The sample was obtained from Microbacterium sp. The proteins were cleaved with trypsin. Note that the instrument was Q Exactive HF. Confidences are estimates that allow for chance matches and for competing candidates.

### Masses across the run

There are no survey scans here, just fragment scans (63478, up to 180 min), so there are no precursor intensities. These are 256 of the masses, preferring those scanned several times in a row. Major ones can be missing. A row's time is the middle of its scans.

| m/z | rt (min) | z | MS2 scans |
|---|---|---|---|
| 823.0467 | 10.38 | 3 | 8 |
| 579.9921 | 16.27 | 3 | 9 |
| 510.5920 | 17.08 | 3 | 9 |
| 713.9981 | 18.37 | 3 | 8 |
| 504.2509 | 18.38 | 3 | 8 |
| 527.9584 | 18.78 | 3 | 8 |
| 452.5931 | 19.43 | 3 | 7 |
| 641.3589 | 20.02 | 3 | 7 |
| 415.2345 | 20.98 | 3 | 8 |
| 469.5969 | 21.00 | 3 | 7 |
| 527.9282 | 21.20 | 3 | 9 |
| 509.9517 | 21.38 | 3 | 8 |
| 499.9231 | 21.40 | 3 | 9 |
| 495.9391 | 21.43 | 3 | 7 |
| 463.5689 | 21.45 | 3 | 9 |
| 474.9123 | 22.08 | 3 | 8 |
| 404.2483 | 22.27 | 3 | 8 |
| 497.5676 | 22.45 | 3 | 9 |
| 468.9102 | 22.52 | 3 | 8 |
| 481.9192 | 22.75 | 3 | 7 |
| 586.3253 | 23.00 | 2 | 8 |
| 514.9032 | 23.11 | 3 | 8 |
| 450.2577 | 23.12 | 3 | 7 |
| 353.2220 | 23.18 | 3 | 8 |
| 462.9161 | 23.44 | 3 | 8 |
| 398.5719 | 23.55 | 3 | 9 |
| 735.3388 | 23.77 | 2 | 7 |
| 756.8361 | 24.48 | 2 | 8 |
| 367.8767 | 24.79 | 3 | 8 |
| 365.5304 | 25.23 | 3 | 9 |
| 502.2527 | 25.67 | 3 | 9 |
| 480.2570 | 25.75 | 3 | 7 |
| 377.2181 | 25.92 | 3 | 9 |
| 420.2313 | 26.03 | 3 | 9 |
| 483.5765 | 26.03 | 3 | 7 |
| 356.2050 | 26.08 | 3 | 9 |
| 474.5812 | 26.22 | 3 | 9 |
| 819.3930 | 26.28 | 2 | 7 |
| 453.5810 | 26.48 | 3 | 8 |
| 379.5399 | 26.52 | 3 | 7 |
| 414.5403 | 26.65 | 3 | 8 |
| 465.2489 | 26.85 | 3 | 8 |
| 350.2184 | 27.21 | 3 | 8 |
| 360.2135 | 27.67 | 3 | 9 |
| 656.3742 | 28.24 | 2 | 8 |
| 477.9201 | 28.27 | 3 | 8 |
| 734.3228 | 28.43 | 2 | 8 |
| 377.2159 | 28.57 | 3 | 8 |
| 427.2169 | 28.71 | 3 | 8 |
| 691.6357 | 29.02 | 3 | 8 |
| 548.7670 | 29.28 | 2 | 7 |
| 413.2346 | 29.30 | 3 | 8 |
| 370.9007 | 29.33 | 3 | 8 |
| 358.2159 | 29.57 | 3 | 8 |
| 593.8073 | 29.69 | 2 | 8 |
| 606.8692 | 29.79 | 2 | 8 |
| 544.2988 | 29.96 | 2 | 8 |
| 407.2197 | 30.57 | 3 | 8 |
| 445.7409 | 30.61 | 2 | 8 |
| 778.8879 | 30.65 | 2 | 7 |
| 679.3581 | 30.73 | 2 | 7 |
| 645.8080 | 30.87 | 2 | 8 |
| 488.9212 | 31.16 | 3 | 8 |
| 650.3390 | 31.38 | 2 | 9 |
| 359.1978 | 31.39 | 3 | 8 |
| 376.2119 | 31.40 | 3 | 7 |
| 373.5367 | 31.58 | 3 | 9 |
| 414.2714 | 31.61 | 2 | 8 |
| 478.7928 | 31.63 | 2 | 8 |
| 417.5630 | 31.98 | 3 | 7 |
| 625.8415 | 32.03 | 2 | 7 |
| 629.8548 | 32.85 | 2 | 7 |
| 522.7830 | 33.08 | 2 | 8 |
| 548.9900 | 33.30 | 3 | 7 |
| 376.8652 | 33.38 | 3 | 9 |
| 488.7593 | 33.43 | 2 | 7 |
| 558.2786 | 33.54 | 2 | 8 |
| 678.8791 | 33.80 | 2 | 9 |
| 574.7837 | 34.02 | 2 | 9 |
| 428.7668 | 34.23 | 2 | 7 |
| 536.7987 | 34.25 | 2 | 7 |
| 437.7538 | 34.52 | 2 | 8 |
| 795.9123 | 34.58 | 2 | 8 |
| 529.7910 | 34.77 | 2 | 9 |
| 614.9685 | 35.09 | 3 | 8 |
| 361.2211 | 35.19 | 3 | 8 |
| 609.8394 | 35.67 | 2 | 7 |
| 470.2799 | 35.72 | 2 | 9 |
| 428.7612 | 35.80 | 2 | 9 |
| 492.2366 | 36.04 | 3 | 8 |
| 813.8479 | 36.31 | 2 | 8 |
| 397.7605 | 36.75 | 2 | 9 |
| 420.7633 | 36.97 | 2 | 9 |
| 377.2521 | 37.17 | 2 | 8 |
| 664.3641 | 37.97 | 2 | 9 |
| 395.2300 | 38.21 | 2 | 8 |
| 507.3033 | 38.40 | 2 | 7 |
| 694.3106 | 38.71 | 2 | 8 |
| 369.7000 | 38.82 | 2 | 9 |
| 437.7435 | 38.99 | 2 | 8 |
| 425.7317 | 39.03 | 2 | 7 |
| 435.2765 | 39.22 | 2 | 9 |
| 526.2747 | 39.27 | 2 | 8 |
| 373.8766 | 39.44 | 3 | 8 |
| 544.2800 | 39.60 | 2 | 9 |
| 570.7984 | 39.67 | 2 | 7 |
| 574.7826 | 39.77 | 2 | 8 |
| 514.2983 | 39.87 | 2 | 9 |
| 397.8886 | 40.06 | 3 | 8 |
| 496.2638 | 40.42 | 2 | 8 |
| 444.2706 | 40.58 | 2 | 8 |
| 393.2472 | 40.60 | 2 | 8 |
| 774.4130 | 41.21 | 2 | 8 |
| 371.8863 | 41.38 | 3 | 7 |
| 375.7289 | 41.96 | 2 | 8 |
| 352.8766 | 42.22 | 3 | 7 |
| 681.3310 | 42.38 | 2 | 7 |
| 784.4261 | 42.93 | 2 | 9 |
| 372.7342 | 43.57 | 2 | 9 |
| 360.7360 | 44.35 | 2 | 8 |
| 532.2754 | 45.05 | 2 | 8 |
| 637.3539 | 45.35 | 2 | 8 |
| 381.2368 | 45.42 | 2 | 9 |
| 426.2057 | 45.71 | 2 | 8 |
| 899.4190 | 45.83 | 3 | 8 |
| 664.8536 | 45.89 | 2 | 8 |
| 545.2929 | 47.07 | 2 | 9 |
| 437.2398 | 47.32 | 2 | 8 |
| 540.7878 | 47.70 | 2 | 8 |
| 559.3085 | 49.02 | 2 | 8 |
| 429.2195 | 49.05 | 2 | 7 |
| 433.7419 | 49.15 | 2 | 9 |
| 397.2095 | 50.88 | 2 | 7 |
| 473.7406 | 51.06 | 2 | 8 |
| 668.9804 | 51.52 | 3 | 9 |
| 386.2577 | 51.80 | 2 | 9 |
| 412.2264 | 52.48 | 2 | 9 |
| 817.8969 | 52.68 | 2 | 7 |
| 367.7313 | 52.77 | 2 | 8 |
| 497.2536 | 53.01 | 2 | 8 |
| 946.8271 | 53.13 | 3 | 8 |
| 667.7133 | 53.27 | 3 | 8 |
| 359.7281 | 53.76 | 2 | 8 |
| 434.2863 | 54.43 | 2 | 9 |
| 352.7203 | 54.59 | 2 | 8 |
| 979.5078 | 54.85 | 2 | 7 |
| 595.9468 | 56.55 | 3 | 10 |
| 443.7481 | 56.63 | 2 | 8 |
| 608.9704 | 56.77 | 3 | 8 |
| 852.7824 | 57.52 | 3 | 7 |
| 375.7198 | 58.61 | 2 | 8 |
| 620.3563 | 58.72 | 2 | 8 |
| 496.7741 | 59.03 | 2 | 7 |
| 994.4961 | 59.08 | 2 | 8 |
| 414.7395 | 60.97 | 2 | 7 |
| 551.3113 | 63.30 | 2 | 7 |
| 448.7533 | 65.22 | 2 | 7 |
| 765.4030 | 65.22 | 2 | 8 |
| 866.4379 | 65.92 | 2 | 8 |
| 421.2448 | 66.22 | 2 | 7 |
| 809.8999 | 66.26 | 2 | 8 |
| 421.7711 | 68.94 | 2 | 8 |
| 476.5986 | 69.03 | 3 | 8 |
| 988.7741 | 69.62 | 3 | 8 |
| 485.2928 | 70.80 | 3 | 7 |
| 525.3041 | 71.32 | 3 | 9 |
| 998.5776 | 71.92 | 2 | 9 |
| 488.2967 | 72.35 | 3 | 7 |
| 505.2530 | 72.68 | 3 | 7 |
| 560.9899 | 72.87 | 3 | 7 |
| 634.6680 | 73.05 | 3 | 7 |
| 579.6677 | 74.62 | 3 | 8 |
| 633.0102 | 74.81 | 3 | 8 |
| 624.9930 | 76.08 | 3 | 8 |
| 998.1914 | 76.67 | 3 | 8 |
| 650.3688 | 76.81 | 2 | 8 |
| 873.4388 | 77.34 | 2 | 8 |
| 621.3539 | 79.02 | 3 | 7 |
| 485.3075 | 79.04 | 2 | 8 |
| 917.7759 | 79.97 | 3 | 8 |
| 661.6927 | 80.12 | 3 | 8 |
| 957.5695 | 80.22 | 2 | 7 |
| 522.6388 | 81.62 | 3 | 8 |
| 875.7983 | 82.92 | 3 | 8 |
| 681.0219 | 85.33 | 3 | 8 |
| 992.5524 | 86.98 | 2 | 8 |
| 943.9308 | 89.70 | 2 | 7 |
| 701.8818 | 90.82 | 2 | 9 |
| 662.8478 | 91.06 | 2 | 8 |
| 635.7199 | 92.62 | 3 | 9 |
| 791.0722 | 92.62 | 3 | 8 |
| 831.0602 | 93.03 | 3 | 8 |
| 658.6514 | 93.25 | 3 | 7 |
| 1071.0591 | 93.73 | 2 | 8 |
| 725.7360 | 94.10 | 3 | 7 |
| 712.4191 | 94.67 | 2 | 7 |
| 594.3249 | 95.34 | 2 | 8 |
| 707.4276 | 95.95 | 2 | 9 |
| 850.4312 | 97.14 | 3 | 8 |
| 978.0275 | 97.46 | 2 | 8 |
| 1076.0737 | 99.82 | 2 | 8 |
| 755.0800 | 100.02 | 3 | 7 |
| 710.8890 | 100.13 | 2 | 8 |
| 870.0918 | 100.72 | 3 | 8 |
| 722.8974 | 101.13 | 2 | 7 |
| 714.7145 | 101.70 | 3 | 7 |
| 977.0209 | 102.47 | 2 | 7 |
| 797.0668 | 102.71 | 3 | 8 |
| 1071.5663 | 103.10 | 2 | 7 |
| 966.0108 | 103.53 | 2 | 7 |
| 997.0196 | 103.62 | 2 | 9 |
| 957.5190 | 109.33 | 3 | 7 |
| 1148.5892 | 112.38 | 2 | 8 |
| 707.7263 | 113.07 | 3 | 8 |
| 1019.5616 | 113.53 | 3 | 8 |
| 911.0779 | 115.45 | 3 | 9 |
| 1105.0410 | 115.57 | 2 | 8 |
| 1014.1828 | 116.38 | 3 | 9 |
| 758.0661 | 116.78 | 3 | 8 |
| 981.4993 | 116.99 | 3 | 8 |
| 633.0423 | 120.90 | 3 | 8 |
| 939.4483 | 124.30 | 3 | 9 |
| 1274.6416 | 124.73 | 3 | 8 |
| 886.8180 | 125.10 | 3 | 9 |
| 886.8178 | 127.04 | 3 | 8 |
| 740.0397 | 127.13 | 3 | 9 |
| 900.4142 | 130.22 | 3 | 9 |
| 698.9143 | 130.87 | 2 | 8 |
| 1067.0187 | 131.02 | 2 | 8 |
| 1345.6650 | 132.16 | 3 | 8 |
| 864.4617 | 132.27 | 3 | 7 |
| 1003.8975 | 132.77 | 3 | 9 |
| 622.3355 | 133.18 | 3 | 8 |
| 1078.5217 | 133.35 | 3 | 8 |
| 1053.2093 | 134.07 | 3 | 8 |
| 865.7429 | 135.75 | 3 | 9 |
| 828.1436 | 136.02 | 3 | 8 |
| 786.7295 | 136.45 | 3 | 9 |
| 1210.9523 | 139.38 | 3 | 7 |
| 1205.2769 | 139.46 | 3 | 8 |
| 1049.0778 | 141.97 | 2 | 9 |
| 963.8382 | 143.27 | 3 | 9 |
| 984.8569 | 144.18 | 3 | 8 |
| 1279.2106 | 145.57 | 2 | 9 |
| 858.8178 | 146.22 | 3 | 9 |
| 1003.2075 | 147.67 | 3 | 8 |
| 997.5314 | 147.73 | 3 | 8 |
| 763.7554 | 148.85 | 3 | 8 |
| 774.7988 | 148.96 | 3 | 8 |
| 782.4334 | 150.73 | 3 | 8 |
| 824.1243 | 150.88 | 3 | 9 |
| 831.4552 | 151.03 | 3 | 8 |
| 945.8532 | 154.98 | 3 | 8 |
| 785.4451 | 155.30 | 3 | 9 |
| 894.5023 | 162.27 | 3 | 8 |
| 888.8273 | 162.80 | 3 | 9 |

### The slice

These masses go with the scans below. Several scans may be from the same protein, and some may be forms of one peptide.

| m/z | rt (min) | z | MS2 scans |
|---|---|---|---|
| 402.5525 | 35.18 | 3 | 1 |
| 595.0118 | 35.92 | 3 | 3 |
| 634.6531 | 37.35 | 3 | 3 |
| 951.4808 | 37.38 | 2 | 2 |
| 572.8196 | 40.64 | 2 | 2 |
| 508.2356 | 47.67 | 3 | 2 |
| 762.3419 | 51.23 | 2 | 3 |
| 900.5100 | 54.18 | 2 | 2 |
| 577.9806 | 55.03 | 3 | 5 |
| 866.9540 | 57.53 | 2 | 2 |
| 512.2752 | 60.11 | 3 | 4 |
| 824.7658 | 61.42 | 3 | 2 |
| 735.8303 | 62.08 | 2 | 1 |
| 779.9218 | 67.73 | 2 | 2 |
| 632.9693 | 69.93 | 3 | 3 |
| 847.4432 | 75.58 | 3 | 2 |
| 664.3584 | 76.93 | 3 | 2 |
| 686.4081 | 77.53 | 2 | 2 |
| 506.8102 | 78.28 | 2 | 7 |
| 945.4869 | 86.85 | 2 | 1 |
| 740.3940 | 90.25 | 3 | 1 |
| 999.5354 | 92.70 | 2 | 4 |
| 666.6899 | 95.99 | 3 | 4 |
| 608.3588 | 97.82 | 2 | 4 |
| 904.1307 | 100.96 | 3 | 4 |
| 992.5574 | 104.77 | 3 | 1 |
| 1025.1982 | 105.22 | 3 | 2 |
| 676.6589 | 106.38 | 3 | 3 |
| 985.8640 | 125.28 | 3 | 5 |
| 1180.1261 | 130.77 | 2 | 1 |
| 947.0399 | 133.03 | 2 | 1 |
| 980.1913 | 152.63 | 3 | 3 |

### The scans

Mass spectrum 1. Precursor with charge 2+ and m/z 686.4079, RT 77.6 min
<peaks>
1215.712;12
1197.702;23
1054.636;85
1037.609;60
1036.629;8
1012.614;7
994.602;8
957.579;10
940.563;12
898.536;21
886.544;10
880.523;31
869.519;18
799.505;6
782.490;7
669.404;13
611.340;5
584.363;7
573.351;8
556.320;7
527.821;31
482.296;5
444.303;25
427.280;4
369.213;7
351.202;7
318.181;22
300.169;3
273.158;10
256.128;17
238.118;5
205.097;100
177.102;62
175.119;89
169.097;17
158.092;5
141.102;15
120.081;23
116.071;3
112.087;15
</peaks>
Candidate peptides:
#1 GFLPASLIELRR [confident]
From: 30S ribosomal protein S1 (rpsA, A0ACD4B9M4, Microbacterium maritypicum)
Ions assigned: R-NH3 immonium at 112.087 | F immonium at 120.081 | int PA-CO at 141.102 | y1-NH3 at 158.092 | int PA at 169.097 | y1 at 175.119 | a2 at 177.102 | b2 at 205.097 | int PAS-H2O at 238.118 | int PAS at 256.128 | b3-H2O at 300.169 | b3 at 318.181 | int LPAS at 369.213 | y3-NH3 at 427.280 | y3 at 444.303 | int PASLI at 482.296 | y9^2 at 527.821 | y4-NH3 at 556.320 | y4 at 573.351 | y10^2 at 584.363 | int PASLIE at 611.340 | y5-NH3 at 669.404 | y6-NH3 at 782.490 | y7-NH3 at 869.519 | y7 at 886.544 | y8-NH3 at 940.563 | y8 at 957.579 | y9-H2O at 1036.629 | y9-NH3 at 1037.609 | y9 at 1054.636 | b11 at 1197.702

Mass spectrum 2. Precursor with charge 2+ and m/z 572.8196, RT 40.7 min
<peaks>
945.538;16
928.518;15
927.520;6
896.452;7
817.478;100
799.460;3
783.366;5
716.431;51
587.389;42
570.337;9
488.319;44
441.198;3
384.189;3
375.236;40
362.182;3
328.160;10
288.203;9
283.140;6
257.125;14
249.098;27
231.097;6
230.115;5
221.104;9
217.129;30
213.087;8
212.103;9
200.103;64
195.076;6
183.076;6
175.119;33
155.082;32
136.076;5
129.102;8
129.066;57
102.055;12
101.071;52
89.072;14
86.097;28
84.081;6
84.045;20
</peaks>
Candidate peptides:
#1 AGAQTEVLSIR [confident]
Ions assigned: E-H2O immonium at 84.045 | L/I immonium at 86.097 | a2 at 101.071 | E immonium at 102.055 | b2 at 129.066 | y1 at 175.119 | b3 at 200.103 | int QT-H2O at 212.103 | int TE-H2O at 213.087 | int QT at 230.115 | int TE at 231.097 | int GAQ at 257.125 | y2 at 288.203 | b4 at 328.160 | y3 at 375.236 | y4 at 488.319 | y5 at 587.389 | y6 at 716.431 | y7 at 817.478 | y8-H2O at 927.520 | y8-NH3 at 928.518 | y8 at 945.538

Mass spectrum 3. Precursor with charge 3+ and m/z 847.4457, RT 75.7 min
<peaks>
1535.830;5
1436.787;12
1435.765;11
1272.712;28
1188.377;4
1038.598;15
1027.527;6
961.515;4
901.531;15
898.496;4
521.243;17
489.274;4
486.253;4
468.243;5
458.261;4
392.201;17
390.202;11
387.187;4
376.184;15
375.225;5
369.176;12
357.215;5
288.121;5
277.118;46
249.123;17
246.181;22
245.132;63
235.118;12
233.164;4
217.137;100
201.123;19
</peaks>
Candidate peptides:
#1 MLFEVGETVVYPHHGAATIIEVK [probable]
From: CarD family transcriptional regulator (NMQ05_13695, A0ACD4B3E5, Microbacterium maritypicum)
Ions assigned: int TV at 201.123 | a2 at 217.137 | int PH at 235.118 | b2 at 245.132 | y2 at 246.181 | int FE-CO at 249.123 | int FE at 277.118 | int GET at 288.121 | y3-H2O at 357.215 | y3 at 375.225 | int VGET at 387.187 | int LFE at 390.202 | b3 at 392.201 | int LFEV at 489.274 | b4 at 521.243 | y9 at 901.531 | y10 at 1038.598 | y12 at 1272.712 | y13 at 1435.765

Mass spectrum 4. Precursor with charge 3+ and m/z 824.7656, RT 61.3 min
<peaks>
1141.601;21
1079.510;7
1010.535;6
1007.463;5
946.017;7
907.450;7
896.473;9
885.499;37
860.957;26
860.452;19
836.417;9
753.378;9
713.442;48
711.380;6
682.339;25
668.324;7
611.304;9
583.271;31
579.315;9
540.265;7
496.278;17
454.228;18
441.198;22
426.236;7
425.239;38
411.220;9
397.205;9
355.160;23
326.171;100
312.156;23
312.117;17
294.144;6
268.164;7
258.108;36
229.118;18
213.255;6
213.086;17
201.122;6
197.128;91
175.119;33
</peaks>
Candidate peptides:
#1 AADPVEVAPAPVVDAANGDAPLTRR [probable]
Ions assigned: y1 at 175.119 | b3 at 258.108 | int VAP at 268.164 | int DPV at 312.156 | int PVE at 326.171 | b4 at 355.160 | int EVAP at 397.205 | int PVVD at 411.220 | int PVEV at 425.239 | a5 at 426.236 | int DPVE at 441.198 | b5 at 454.228 | int PVEVA at 496.278 | int PAPVVD at 579.315 | b6 at 583.271 | b7 at 682.339 | y6 at 713.442 | b8 at 753.378 | y17^2 at 860.452 | y17^2 iso1 at 860.957 | y11 at 1141.601

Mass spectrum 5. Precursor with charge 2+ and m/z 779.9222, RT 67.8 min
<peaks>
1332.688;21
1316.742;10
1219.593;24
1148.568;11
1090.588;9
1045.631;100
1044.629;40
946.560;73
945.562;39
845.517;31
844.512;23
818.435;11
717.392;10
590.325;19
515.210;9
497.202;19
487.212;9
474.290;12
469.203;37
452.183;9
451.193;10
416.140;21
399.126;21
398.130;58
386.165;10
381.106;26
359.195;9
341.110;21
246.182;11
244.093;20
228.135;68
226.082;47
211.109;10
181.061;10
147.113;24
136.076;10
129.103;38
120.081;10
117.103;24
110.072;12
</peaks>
Candidate peptides:
#1 ENDGVVTGTVIEVVK [confident]
From: 30S ribosomal protein S1 (rpsA, A0ACD4B9M4, Microbacterium maritypicum)
Ions assigned: y1-H2O at 129.103 | y1 at 147.113 | b2-H2O at 226.082 | b2 at 244.093 | y2 at 246.182 | b3-H2O at 341.110 | int VTGT at 359.195 | int NDGV at 386.165 | b4-H2O at 398.130 | b4 at 416.140 | y4 at 474.290 | a5 at 487.212 | b5-H2O at 497.202 | b5 at 515.210 | y8 at 844.512 | y9 at 945.562 | y10 at 1044.629

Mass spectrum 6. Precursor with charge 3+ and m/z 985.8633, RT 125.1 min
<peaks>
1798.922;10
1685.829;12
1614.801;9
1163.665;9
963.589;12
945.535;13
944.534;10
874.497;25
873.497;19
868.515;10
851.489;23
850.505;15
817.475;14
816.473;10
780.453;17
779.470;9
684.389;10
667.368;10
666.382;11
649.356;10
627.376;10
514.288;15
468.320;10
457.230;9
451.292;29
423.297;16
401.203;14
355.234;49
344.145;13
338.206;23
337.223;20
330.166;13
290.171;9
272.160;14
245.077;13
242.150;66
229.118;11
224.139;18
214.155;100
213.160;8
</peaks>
Candidate peptides:
#1 QILISELALAEKTDEDKAGALLDEVLAS [possible]
From: CarD family transcriptional regulator (NMQ05_13695, A0ACD4B3E5, Microbacterium maritypicum), if the peptide is right
Ions assigned: int VL at 213.160 | a2 at 214.155 | b2-H2O at 224.139 | int LD at 229.118 | b2 at 242.150 | int DE at 245.077 | y3-H2O at 272.160 | y3 at 290.171 | int ISE at 330.166 | b3-H2O at 337.223 | b3-NH3 at 338.206 | int DEV at 344.145 | b3 at 355.234 | int SELA at 401.203 | b4-NH3 at 451.292 | int LDEV at 457.230 | b4 at 468.320 | b6-H2O at 666.382 | b6-NH3 at 667.368 | b6 at 684.389 | b7-H2O at 779.470 | b7-NH3 at 780.453 | b8-H2O at 850.505 | b8-NH3 at 851.489 | b8 at 868.515 | b9-H2O at 963.589 | b11-H2O at 1163.665

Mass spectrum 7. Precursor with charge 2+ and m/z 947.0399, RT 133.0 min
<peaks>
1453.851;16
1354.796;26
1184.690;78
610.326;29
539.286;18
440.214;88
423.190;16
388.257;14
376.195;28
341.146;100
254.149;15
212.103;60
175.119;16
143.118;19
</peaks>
Candidate peptides:
#1 PNEVVAVGDLVEALVLQK [probable]
From: 30S ribosomal protein S1 (rpsA, A0ACD4B9M4, Microbacterium maritypicum)
Ions assigned: b2 at 212.103 | b3 at 341.146 | y3 at 388.257 | b4-NH3 at 423.190 | b4 at 440.214 | b5 at 539.286 | b6 at 610.326 | y11 at 1184.690 | y13 at 1354.796 | y14 at 1453.851

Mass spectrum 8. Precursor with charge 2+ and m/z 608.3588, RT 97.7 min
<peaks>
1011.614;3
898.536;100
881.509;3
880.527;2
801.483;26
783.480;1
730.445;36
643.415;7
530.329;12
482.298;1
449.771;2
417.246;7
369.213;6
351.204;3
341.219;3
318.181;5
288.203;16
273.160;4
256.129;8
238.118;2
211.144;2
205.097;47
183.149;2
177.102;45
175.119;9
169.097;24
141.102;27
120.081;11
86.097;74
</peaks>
Against scan 1, the neutral mass is about 156.10 Da lighter. Shared peaks include that scan's b2, b3 and y1. Shifted by that mass: that scan's y3 to 288.203 (y2 here), y4 to 417.246 (y3 here), y7 to 730.445 (y6 here), y8 to 801.483 (y7 here), y9 to 898.536 (y8 here).
Candidate peptides:
#1 GFLPASLIELR [confident]
From: 30S ribosomal protein S1 (rpsA, A0ACD4B9M4, Microbacterium maritypicum)
Ions assigned: L/I immonium at 86.097 | F immonium at 120.081 | int PA-CO at 141.102 | int PA at 169.097 | y1 at 175.119 | a2 at 177.102 | int LP-CO at 183.149 | b2 at 205.097 | int LP at 211.144 | int PAS-H2O at 238.118 | int PAS at 256.129 | y2 at 288.203 | b3 at 318.181 | int LPAS at 369.213 | y3 at 417.246 | y8^2 at 449.771 | int PASLI at 482.298 | y4 at 530.329 | y5 at 643.415 | y6 at 730.445 | y7-H2O at 783.480 | y7 at 801.483 | y8-H2O at 880.527 | y8-NH3 at 881.509 | y8 at 898.536 | y9 at 1011.614

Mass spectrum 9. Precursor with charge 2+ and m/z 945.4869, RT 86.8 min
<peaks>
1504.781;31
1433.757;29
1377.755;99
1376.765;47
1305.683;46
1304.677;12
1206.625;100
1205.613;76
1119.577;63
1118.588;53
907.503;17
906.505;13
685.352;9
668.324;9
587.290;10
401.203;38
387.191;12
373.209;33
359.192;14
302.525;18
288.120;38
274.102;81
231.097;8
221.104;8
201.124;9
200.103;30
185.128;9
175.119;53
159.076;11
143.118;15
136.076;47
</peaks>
Candidate peptides:
#1 TGDIAQVSPDGFVTIVDR [probable]
Ions assigned: b2 at 159.076 | y1 at 175.119 | b3 at 274.102 | a4 at 359.192 | b4 at 387.191 | b7-NH3 at 668.324 | b7 at 685.352 | y8 at 906.505 | y10 at 1118.588 | y11 at 1205.613 | y11 iso1 at 1206.625 | y12 at 1304.677

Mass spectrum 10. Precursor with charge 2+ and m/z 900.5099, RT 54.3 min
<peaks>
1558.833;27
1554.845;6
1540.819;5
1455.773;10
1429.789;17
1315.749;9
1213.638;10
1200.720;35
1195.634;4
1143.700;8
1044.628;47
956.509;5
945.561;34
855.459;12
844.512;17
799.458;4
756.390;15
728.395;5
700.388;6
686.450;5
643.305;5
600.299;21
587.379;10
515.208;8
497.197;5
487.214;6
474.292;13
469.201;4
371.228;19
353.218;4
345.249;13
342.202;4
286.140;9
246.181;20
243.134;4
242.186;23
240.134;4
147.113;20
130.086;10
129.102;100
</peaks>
Against scan 5, the neutral mass is about 241.18 Da heavier. Recurring here: scan 5's y1, y2, y4, y8, y9 and y10. Shifted by that mass: scan 5's b5 to 756.390 (b7 here).
Candidate peptides:
#1 IKENDGVVTGTVIEVVK [confident]
From: 30S ribosomal protein S1 (rpsA, A0ACD4B9M4, Microbacterium maritypicum)
Ions assigned: y1-H2O at 129.102 | y1-NH3 at 130.086 | y1 at 147.113 | b2 at 242.186 | int IE at 243.134 | y2 at 246.181 | int VIE at 342.202 | y3 at 345.249 | b3-H2O at 353.218 | b3 at 371.228 | y4 at 474.292 | int KEND at 487.214 | y5 at 587.379 | b5 at 600.299 | y6 at 686.450 | b14^2 at 728.395 | b7 at 756.390 | y8 at 844.512 | b8 at 855.459 | y9 at 945.561 | b9 at 956.509 | y10 at 1044.628 | y11 at 1143.700 | b12-H2O at 1195.634 | y12 at 1200.720 | b12 at 1213.638 | y13 at 1315.749 | y14 at 1429.789 | b14 at 1455.773 | y15-H2O at 1540.819 | b15 at 1554.845 | y15 at 1558.833

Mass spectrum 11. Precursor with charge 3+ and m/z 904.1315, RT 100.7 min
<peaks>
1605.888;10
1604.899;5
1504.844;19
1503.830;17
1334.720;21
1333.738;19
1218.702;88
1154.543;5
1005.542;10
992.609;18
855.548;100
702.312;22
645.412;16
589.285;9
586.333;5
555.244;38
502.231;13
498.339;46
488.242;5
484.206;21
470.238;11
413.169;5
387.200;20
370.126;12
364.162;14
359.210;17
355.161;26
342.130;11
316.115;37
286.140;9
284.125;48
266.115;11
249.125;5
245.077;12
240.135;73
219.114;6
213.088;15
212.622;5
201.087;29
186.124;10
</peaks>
Candidate peptides:
#1 AEDPAAFTTTTTGLDPEHPLFPLIR [confident]
Ions assigned: b2 at 201.087 | int DP at 213.088 | int AF at 219.114 | int PAA at 240.135 | int ED at 245.077 | int FT at 249.125 | int DPA at 284.125 | int GLD at 286.140 | b3 at 316.115 | int EDP at 342.130 | int DPAA at 355.161 | int PEH at 364.162 | b4 at 413.169 | b5 at 484.206 | y4 at 498.339 | b6 at 555.244 | y5 at 645.412 | b7 at 702.312 | y7 at 855.548 | y8 at 992.609 | y10 at 1218.702 | y11 at 1333.738 | y13 at 1503.830 | y13 iso1 at 1504.844 | y14 at 1604.899

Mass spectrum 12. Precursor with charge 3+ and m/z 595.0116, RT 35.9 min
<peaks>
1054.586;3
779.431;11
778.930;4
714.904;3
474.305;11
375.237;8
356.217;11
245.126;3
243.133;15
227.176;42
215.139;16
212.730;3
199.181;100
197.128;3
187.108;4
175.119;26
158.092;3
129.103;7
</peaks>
Candidate peptides:
#1 ILELDKNRNNVVLSR [probable]
From: 30S ribosomal protein S1 (rpsA, A0ACD4B9M4, Microbacterium maritypicum)
Ions assigned: y1-NH3 at 158.092 | y1 at 175.119 | a2 at 199.181 | int LE-CO at 215.139 | b2 at 227.176 | int LE at 243.133 | y2-NH3 at 245.126 | b3 at 356.217 | y3 at 375.237 | y4 at 474.305 | y13^2 at 778.930 | y9-NH3 at 1054.586

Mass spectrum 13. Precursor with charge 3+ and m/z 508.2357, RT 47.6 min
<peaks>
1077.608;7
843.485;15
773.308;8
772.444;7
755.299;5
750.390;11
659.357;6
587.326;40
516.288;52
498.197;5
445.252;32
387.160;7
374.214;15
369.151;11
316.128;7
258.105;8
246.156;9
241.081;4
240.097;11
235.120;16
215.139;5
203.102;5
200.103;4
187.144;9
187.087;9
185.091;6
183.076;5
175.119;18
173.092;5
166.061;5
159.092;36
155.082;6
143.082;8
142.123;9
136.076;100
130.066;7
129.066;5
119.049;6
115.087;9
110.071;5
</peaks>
Candidate peptides:
#1 EAWEQEYAAAQAR [confident]
From: 30S ribosomal protein S1 (rpsA, A0ACD4B9M4, Microbacterium maritypicum)
Ions assigned: int AA-CO at 115.087 | Y immonium at 136.076 | int AA at 143.082 | W immonium at 159.092 | a2 at 173.092 | y1 at 175.119 | b2-H2O at 183.076 | int AQ at 200.103 | y2 at 246.156 | int WE at 316.128 | y3 at 374.214 | y4 at 445.252 | b4-H2O at 498.197 | y5 at 516.288 | y6 at 587.326 | y7 at 750.390 | b6-H2O at 755.299 | b6 at 773.308

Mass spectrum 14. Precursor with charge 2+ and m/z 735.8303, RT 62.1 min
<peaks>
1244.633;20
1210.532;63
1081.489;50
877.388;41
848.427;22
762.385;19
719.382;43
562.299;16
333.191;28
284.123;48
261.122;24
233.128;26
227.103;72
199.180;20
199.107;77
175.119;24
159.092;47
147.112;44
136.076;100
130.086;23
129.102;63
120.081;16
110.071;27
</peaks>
Candidate peptides:
#1 YPEGFDAETGAWK [confident]
From: 30S ribosomal protein S1 (rpsA, A0ACD4B9M4, Microbacterium maritypicum)
Ions assigned: F immonium at 120.081 | y1-H2O at 129.102 | y1-NH3 at 130.086 | Y immonium at 136.076 | y1 at 147.112 | W immonium at 159.092 | int PE-CO at 199.107 | int PE at 227.103 | a2 at 233.128 | b2 at 261.122 | int PEG at 284.123 | y2 at 333.191 | y5 at 562.299 | y10 at 1081.489 | y11 at 1210.532

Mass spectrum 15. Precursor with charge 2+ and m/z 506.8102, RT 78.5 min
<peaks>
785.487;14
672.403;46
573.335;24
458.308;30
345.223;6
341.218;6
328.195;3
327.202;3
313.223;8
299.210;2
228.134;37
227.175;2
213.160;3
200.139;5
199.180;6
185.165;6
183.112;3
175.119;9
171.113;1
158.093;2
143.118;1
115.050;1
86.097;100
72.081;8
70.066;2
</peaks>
Candidate peptides:
#1 GGLIVDIGLR [confident]
From: 30S ribosomal protein S1 (rpsA, A0ACD4B9M4, Microbacterium maritypicum)
Ions assigned: V immonium at 72.081 | L/I immonium at 86.097 | b2 at 115.050 | int GL-CO at 143.118 | y1-NH3 at 158.093 | int GL at 171.113 | y1 at 175.119 | int IV-CO at 185.165 | int LI-CO at 199.180 | a3 at 200.139 | int IV at 213.160 | int LI at 227.175 | b3 at 228.134 | a4 at 313.223 | y3-NH3 at 328.195 | b4 at 341.218 | y3 at 345.223 | y4 at 458.308 | y5 at 573.335 | y6 at 672.403 | y7 at 785.487

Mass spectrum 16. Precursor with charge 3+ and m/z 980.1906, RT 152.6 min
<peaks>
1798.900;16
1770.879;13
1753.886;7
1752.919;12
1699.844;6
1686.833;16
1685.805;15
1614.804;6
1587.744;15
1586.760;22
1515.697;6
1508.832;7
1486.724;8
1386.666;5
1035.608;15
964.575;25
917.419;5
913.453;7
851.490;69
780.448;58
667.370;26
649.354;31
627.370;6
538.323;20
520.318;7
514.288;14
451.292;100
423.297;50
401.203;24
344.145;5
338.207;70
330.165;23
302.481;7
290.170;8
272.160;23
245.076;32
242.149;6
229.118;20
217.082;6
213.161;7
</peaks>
Candidate peptides:
#1 (-17.03)-QILISELALAEKTDEDKAGALLDEVLAS [probable]
From: CarD family transcriptional regulator (NMQ05_13695, A0ACD4B3E5, Microbacterium maritypicum)
Ions assigned: int VL at 213.161 | int SE at 217.082 | int LD at 229.118 | int GAL at 242.149 | int DE at 245.076 | y3-H2O at 272.160 | y3 at 290.170 | int ISE at 330.165 | b3 at 338.207 | int DEV at 344.145 | int SELA at 401.203 | a4 at 423.297 | b4 at 451.292 | b5-H2O at 520.318 | b5 at 538.323 | b6-H2O at 649.354 | b6 at 667.370 | b7 at 780.448 | b8 at 851.490 | b9 at 964.575 | b10 at 1035.608 | b14 at 1508.832 | b16 at 1752.919

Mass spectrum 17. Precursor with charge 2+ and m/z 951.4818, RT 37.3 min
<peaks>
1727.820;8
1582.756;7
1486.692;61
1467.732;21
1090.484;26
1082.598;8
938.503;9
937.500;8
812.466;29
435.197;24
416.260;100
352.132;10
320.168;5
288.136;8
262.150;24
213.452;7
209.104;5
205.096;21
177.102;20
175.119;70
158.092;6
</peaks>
Candidate peptides:
#1 YRDGAQENGVPIADAVAR [probable]
Ions assigned: y1-NH3 at 158.092 | y1 at 175.119 | b2 at 320.168 | y4 at 416.260 | b3 at 435.197 | y8 at 812.466 | y11 at 1082.598 | b10 at 1090.484 | y15 at 1467.732 | b14 at 1486.692 | y16 at 1582.756 | b17 at 1727.820

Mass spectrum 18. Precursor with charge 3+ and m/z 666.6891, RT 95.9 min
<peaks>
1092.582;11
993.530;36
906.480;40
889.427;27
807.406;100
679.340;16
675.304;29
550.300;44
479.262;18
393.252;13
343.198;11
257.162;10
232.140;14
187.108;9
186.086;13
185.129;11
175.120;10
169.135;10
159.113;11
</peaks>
Candidate peptides:
#1 HVELAEQVVSVGEEVFVK [probable]
From: 30S ribosomal protein S1 (rpsA, A0ACD4B9M4, Microbacterium maritypicum)
Ions assigned: int VS-CO at 159.113 | int LA at 185.129 | int VS at 187.108 | int VSVG at 343.198 | y3 at 393.252 | b4 at 479.262 | b5 at 550.300 | b6 at 679.340 | b7 at 807.406 | b8-NH3 at 889.427 | b8 at 906.480 | y9 at 993.530 | b10 at 1092.582

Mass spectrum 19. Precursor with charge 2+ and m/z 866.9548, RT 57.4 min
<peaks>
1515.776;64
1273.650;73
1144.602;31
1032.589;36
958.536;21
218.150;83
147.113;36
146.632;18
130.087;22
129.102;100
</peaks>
Candidate peptides:
#1 VRDLTPYLGQ(+0.98)EIEAK [probable]
From: 30S ribosomal protein S1 (rpsA, A0ACD4B9M4, Microbacterium maritypicum)
Ions assigned: y1-H2O at 129.102 | y1-NH3 at 130.087 | y1 at 147.113 | y2 at 218.150 | b8 at 958.536 | b10 at 1144.602 | b11 at 1273.650 | b13 at 1515.776

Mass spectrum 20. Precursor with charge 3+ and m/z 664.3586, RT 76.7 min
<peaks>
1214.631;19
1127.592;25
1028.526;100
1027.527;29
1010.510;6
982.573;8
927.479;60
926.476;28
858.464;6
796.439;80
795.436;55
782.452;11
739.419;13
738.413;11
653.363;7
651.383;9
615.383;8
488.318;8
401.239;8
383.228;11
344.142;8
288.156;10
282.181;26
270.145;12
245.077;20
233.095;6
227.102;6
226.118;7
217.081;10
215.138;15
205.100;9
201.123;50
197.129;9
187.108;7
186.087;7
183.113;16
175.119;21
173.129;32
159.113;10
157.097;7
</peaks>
Candidate peptides:
#1 DEVLLDVGYKTEGVIPSR via the M+1 peak [possible]
From: 30S ribosomal protein S1 (rpsA, A0ACD4B9M4, Microbacterium maritypicum), if the peptide is right
Ions assigned: y1 at 175.119 | a2 at 217.081 | b2 at 245.077 | b3 at 344.142 | y12^2 at 653.363 | y7-H2O at 739.419 | y8 at 858.464

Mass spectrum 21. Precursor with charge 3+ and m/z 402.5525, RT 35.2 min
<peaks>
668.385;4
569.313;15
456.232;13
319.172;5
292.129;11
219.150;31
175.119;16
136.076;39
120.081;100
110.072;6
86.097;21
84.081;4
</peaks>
Candidate peptides:
#1 FVAGYVLHSGR [confident]
Ions assigned: L/I immonium at 86.097 | H immonium at 110.072 | F immonium at 120.081 | Y immonium at 136.076 | y1 at 175.119 | a2 at 219.150 | int AGY at 292.129 | y3 at 319.172 | y4 at 456.232 | y5 at 569.313 | y6 at 668.385

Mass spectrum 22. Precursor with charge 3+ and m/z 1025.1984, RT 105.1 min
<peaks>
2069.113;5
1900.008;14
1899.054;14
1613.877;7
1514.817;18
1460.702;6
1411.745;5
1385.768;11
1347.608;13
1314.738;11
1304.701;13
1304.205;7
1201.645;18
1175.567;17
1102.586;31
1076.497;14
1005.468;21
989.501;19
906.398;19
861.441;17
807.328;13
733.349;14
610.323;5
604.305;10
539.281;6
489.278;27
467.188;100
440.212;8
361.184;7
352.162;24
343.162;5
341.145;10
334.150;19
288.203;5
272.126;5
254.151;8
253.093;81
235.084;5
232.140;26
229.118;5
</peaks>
Candidate peptides:
#1 HDVDPNEVVAVGDLVEALVLQKEDKEGR [confident]
From: 30S ribosomal protein S1 (rpsA, A0ACD4B9M4, Microbacterium maritypicum)
Ions assigned: int EV at 229.118 | y2 at 232.140 | b2-H2O at 235.084 | b2 at 253.093 | int VGD at 272.126 | b3-H2O at 334.150 | int PNE at 341.145 | int NEV at 343.162 | b3 at 352.162 | y3 at 361.184 | int PNEV at 440.212 | b4 at 467.188 | y4 at 489.278 | int PNEVV at 539.281 | y5 at 604.305 | int PNEVVA at 610.323 | y6 at 733.349 | b7 at 807.328 | y7 at 861.441 | b8 at 906.398 | y8 at 989.501 | b9 at 1005.468 | b10 at 1076.497 | y9 at 1102.586 | b11 at 1175.567 | y10 at 1201.645 | y24^2 at 1304.205 | y24^2 iso1 at 1304.701 | y11 at 1314.738 | b13 at 1347.608 | y12 at 1385.768 | b14 at 1460.702 | y13 at 1514.817 | y14 at 1613.877 | y19 at 2069.113

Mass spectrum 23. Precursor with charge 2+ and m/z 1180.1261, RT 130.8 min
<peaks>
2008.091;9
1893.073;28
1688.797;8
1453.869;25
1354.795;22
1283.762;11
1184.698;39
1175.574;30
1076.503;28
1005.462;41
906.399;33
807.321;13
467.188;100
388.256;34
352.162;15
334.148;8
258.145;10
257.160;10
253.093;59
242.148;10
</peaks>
Relative to scan 7, the neutral mass is about 466.17 Da heavier. The peaks in common include that scan's y3, y11, y13 and y14. Moved by the same mass: scan 7's b3 to 807.321 (b7 here), b4 to 906.399 (b8 here), b5 to 1005.462 (b9 here), b6 to 1076.503 (b10 here).
Candidate peptides:
#1 HDVDPNEVVAVGDLVEALVLQK [probable]
From: 30S ribosomal protein S1 (rpsA, A0ACD4B9M4, Microbacterium maritypicum)
Ions assigned: int LQ at 242.148 | b2 at 253.093 | y2-H2O at 257.160 | y2-NH3 at 258.145 | b3-H2O at 334.148 | b3 at 352.162 | y3 at 388.256 | b4 at 467.188 | b7 at 807.321 | b8 at 906.399 | b9 at 1005.462 | b10 at 1076.503 | b11 at 1175.574 | y11 at 1184.698 | y12 at 1283.762 | y13 at 1354.795 | y14 at 1453.869 | b16 at 1688.797 | y18 at 1893.073 | y19 at 2008.091

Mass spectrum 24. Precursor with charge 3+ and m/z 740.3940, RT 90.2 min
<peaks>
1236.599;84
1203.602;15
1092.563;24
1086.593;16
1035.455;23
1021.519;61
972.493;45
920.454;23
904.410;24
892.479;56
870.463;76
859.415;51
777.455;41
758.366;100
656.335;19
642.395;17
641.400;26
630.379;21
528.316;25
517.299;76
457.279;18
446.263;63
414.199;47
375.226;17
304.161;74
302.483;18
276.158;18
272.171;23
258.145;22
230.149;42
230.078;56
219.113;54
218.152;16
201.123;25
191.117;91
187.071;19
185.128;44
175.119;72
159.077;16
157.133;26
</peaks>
Candidate peptides:
#1 TKQVAINDIGSAEDFLAAVEK [confident]
From: 30S ribosomal protein S1 (rpsA, A0ACD4B9M4, Microbacterium maritypicum)
Ions assigned: int AI-CO at 157.133 | int SA at 159.077 | int AI at 185.128 | int ND at 230.078 | b2 at 230.149 | y2-H2O at 258.145 | y2 at 276.158 | y3 at 375.226 | int AIND at 414.199 | y4 at 446.263 | b4 at 457.279 | y5 at 517.299 | b5 at 528.316 | y6 at 630.379 | b6 at 641.400 | y7 at 777.455 | b8 at 870.463 | y8 at 892.479 | y9 at 1021.519 | y10 at 1092.563 | y12 at 1236.599

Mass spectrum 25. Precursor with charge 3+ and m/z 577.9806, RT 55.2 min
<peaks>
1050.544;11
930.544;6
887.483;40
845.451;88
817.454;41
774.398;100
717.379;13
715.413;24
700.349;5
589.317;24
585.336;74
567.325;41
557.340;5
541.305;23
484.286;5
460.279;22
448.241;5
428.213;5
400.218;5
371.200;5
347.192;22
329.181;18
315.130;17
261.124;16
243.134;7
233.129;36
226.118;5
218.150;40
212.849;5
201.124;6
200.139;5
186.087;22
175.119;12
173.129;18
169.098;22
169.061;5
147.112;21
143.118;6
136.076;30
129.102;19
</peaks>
Candidate peptides:
#1 VRDLTPYLGQEIEAK [confident]
From: 30S ribosomal protein S1 (rpsA, A0ACD4B9M4, Microbacterium maritypicum)
Ions assigned: y1-H2O at 129.102 | Y immonium at 136.076 | y1 at 147.112 | int GQ at 186.087 | y2-H2O at 200.139 | y2-NH3 at 201.124 | y2 at 218.150 | int PY-CO at 233.129 | int EI at 243.134 | int PY at 261.124 | int GQE at 315.130 | y3-H2O at 329.181 | y3 at 347.192 | b3 at 371.200 | int LGQE at 428.213 | y4 at 460.279 | b4 at 484.286 | a5 at 557.340 | b5-H2O at 567.325 | b5 at 585.336 | y5 at 589.317 | y6-NH3 at 700.349 | y6 at 717.379 | y7 at 774.398 | a7 at 817.454 | b7 at 845.451 | y8 at 887.483 | y9 at 1050.544

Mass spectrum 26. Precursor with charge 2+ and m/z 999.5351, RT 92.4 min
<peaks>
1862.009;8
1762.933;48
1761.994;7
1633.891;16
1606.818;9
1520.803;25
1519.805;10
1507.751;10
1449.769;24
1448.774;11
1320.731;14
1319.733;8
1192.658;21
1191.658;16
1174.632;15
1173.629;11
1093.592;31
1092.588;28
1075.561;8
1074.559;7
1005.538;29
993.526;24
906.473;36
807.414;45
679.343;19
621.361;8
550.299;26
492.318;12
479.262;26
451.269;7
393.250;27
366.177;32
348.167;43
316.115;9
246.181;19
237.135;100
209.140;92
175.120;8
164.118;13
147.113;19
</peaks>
Same neutral mass as scan 18, at another charge, but 3 min earlier. The peaks in common include that scan's b4, b5, b6, b8, y3 and y9.
Candidate peptides:
#1 HVELAEQVVSVGEEVFVK [confident]
From: 30S ribosomal protein S1 (rpsA, A0ACD4B9M4, Microbacterium maritypicum)
Ions assigned: y1 at 147.113 | a2 at 209.140 | b2 at 237.135 | y2 at 246.181 | int GEE at 316.115 | b3-H2O at 348.167 | b3 at 366.177 | y3 at 393.250 | a4 at 451.269 | b4 at 479.262 | y4 at 492.318 | b5 at 550.299 | y5 at 621.361 | b6 at 679.343 | b8 at 906.473 | y9 at 993.526 | b9 at 1005.538 | b10-H2O at 1074.559 | b10-H2O iso1 at 1075.561 | b11-H2O at 1173.629 | b11-H2O iso1 at 1174.632 | y12 at 1319.733 | y13 at 1448.774 | y14 at 1519.805

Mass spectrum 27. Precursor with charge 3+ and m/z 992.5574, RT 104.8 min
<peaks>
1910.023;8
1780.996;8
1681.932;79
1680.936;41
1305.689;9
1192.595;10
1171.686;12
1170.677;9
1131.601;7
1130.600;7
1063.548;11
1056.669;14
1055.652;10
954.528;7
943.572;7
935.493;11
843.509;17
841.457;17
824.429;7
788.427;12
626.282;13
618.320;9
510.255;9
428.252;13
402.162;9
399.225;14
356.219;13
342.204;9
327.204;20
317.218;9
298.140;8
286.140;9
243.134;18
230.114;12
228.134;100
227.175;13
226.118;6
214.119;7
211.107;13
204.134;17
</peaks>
Candidate peptides:
#1 LNVTQGDLIIEVPAENVDLVGVRDVIGK [probable]
From: CarD family transcriptional regulator (NMQ05_13695, A0ACD4B3E5, Microbacterium maritypicum)
Ions assigned: y2 at 204.134 | b2-NH3 at 211.107 | int NV at 214.119 | int LI at 227.175 | b2 at 228.134 | int TQ at 230.114 | int IE at 243.134 | int GDL at 286.140 | int PAE at 298.140 | y3 at 317.218 | b3 at 327.204 | int DLI at 342.204 | int IIE at 356.219 | int GDLI at 399.225 | int TQGD at 402.162 | b4 at 428.252 | int PAENVD at 626.282 | b8-NH3 at 824.429 | b8 at 841.457 | y8 at 843.509 | b9 at 954.528 | y10 at 1055.652 | y11 at 1170.677 | y11 iso1 at 1171.686 | y16 at 1680.936 | y16 iso1 at 1681.932

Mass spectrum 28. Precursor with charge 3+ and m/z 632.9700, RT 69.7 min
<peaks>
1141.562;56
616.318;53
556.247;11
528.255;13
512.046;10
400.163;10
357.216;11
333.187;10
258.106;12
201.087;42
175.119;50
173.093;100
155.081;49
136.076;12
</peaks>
Candidate peptides:
#1 AEGVDFHPADEIPWSAR [probable]
Ions assigned: a2 at 173.093 | y1 at 175.119 | b2 at 201.087 | b3 at 258.106 | y3 at 333.187 | int DFH at 400.163 | y5 at 616.318 | y10 at 1141.562

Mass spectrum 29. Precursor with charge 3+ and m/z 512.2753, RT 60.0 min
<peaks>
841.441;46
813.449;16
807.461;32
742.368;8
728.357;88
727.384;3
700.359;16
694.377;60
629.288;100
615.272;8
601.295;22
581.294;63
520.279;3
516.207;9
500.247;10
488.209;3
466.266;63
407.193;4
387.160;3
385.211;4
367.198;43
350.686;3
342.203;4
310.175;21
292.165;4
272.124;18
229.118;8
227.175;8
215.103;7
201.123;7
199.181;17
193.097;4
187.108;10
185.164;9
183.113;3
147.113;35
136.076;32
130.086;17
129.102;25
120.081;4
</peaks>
Candidate peptides:
#1 IDRDEVLLDVGYK [confident]
From: 30S ribosomal protein S1 (rpsA, A0ACD4B9M4, Microbacterium maritypicum)
Ions assigned: y1-H2O at 129.102 | y1-NH3 at 130.086 | Y immonium at 136.076 | y1 at 147.113 | int DV-CO at 187.108 | int LL-CO at 199.181 | a2 at 201.123 | int DV at 215.103 | int LL at 227.175 | b2 at 229.118 | int DVG at 272.124 | y2-H2O at 292.165 | y2 at 310.175 | int EVL at 342.203 | y3 at 367.198 | int LDVG at 385.211 | int DRD at 387.160 | y4 at 466.266 | b4 at 500.247 | int DRDE at 516.207 | y5 at 581.294 | a5 at 601.295 | b5 at 629.288 | y6 at 694.377 | a6 at 700.359 | b6 at 728.357 | y7 at 807.461 | a7 at 813.449 | b7 at 841.441

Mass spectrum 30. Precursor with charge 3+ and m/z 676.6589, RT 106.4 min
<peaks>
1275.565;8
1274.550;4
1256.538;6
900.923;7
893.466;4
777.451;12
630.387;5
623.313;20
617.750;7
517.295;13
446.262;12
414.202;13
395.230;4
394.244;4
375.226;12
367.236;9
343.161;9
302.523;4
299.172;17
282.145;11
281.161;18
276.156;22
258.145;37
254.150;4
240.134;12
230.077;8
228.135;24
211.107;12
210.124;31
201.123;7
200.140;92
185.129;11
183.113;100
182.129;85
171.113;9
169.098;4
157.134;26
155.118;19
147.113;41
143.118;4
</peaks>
Compared with scan 24, the neutral mass is about 191.21 Da lighter. Recurring here: scan 24's y2, y3, y4, y5, y6 and y7.
Candidate peptides:
#1 QVAINDIGSAEDFLAAVEK and a calcium ion in place of two protons (+37.947 Da), position not fixed by the fragments [probable]
From: 30S ribosomal protein S1 (rpsA, A0ACD4B9M4, Microbacterium maritypicum)
Ions assigned: int VA-CO at 143.118 | y1 at 147.113 | int AI-CO at 157.134 | int VA at 171.113 | int AI at 185.129 | a2 at 200.140 | b2-H2O at 210.124 | b2-NH3 at 211.107 | b2 at 228.135 | int ND at 230.077 | y2-H2O at 258.145 | y2 at 276.156 | b3-H2O at 281.161 | b3-NH3 at 282.145 | b3 at 299.172 | int IND at 343.161 | y3 at 375.226 | b4-H2O at 394.244 | b4-NH3 at 395.230 | y4 at 446.262 | y5 at 517.295 | b6-H2O at 623.313 | y6 at 630.387 | y7 at 777.451 | y17^2 at 900.923 | y12-H2O at 1256.538 | y12 at 1274.550

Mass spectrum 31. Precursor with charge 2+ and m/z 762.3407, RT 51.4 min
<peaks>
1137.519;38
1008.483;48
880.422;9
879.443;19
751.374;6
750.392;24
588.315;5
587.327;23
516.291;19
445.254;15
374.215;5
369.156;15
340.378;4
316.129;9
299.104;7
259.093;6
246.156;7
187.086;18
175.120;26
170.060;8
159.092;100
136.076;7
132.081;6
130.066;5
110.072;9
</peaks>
Candidate peptides:
#1 EAWEQ(+0.98)EYAAAQAR [possible]
From: 30S ribosomal protein S1 (rpsA, A0ACD4B9M4, Microbacterium maritypicum), if the peptide is right
Ions assigned: Y immonium at 136.076 | W immonium at 159.092 | y1 at 175.120 | y2 at 246.156 | int EQ(+0.98) at 259.093 | int WE at 316.129 | b3-H2O at 369.156 | y3 at 374.215 | y4 at 445.254 | y5 at 516.291 | y6 at 587.327 | y7 at 750.392 | y8 at 879.443 | y9 at 1008.483 | y10 at 1137.519

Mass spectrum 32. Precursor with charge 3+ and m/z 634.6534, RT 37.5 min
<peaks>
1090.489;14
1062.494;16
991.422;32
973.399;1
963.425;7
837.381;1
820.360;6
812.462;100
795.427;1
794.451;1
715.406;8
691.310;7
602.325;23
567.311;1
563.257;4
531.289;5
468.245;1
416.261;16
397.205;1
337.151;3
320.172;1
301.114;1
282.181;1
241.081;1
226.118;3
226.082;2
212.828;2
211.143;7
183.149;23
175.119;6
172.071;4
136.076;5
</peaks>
Same neutral mass as scan 17, in a different charge state and at about the same time. The peaks in common include that scan's b2, b10, y1, y4 and y8.
Candidate peptides:
#1 YRDGAQENGVPIADAVAR [confident]
Ions assigned: Y immonium at 136.076 | int NG at 172.071 | y1 at 175.119 | int PI-CO at 183.149 | int PI at 211.143 | int PIA at 282.181 | int ENG at 301.114 | b2 at 320.172 | int PIAD at 397.205 | y4 at 416.261 | int PIADA at 468.245 | y5 at 531.289 | b5 at 563.257 | int PIADAV at 567.311 | y6 at 602.325 | b6 at 691.310 | y7 at 715.406 | y8-H2O at 794.451 | y8 at 812.462 | b7 at 820.360 | a9 at 963.425 | b9 at 991.422 | a10 at 1062.494 | b10 at 1090.489

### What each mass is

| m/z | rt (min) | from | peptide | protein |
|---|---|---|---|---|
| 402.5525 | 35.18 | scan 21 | FVAGYVLHSGR | - |
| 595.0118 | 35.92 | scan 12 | ILELDKNRNNVVLSR | rpsA |
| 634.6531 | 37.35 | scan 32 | YRDGAQENGVPIADAVAR | - |
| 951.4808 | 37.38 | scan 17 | YRDGAQENGVPIADAVAR | - |
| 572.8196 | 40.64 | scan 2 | AGAQTEVLSIR | - |
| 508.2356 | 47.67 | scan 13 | EAWEQEYAAAQAR | rpsA |
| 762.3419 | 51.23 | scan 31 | EAWEQ(+0.98)EYAAAQAR (only a guess) | rpsA, if the peptide is right |
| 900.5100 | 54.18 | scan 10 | IKENDGVVTGTVIEVVK | rpsA |
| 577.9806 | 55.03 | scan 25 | VRDLTPYLGQEIEAK | rpsA |
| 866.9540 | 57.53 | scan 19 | VRDLTPYLGQ(+0.98)EIEAK | rpsA |
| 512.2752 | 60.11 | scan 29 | IDRDEVLLDVGYK | rpsA |
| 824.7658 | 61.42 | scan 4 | AADPVEVAPAPVVDAANGDAPLTRR | - |
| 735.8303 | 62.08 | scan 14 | YPEGFDAETGAWK | rpsA |
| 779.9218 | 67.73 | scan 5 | ENDGVVTGTVIEVVK | rpsA |
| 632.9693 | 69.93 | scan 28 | AEGVDFHPADEIPWSAR | - |
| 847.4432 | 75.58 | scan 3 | MLFEVGETVVYPHHGAATIIEVK | CarD family transcriptional regulator (A0ACD4B3E5) |
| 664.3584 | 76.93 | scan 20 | DEVLLDVGYKTEGVIPSR via the M+1 peak (uncertain) | rpsA, if the peptide is right |
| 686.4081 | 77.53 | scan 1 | GFLPASLIELRR | rpsA |
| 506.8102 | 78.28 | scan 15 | GGLIVDIGLR | rpsA |
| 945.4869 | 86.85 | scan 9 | TGDIAQVSPDGFVTIVDR | - |
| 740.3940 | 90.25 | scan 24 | TKQVAINDIGSAEDFLAAVEK | rpsA |
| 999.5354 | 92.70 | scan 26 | HVELAEQVVSVGEEVFVK | rpsA |
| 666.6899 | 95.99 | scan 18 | HVELAEQVVSVGEEVFVK | rpsA |
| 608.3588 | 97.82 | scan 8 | GFLPASLIELR | rpsA |
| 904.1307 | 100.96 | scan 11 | AEDPAAFTTTTTGLDPEHPLFPLIR | - |
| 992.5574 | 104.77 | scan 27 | LNVTQGDLIIEVPAENVDLVGVRDVIGK | CarD family transcriptional regulator (A0ACD4B3E5) |
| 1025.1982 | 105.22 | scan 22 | HDVDPNEVVAVGDLVEALVLQKEDKEGR | rpsA |
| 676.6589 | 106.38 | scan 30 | QVAINDIGSAEDFLAAVEK, carrying a calcium ion in place of two protons (+37.947 Da) at an undetermined site | rpsA |
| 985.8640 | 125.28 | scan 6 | QILISELALAEKTDEDKAGALLDEVLAS (uncertain) | CarD family transcriptional regulator (A0ACD4B3E5), if the peptide is right |
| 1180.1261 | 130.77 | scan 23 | HDVDPNEVVAVGDLVEALVLQK | rpsA |
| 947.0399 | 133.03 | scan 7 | PNEVVAVGDLVEALVLQK | rpsA |
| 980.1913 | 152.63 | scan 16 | (-17.03)-QILISELALAEKTDEDKAGALLDEVLAS | CarD family transcriptional regulator (A0ACD4B3E5) |

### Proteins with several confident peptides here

- Scans 1, 5, 7, 8, 10, 12, 13, 14, 15, 18, 19, 22, 23, 24, 25, 26, 29 and 30: 16 peptides of 30S ribosomal protein S1 (rpsA, A0ACD4B9M4, Microbacterium maritypicum). These scans cover residues 10-30, 48-60, 74-101, 121-189, 332-349, 397-409 and 417-429 of its 484 residues. Scans 20 and 31 may belong here too.
- Scans 3, 16 and 27: 3 peptides of CarD family transcriptional regulator (NMQ05_13695, A0ACD4B3E5, Microbacterium maritypicum). These scans cover residues 1-23, 37-64 and 133-160 of its 160 residues. Scan 6 may belong here too.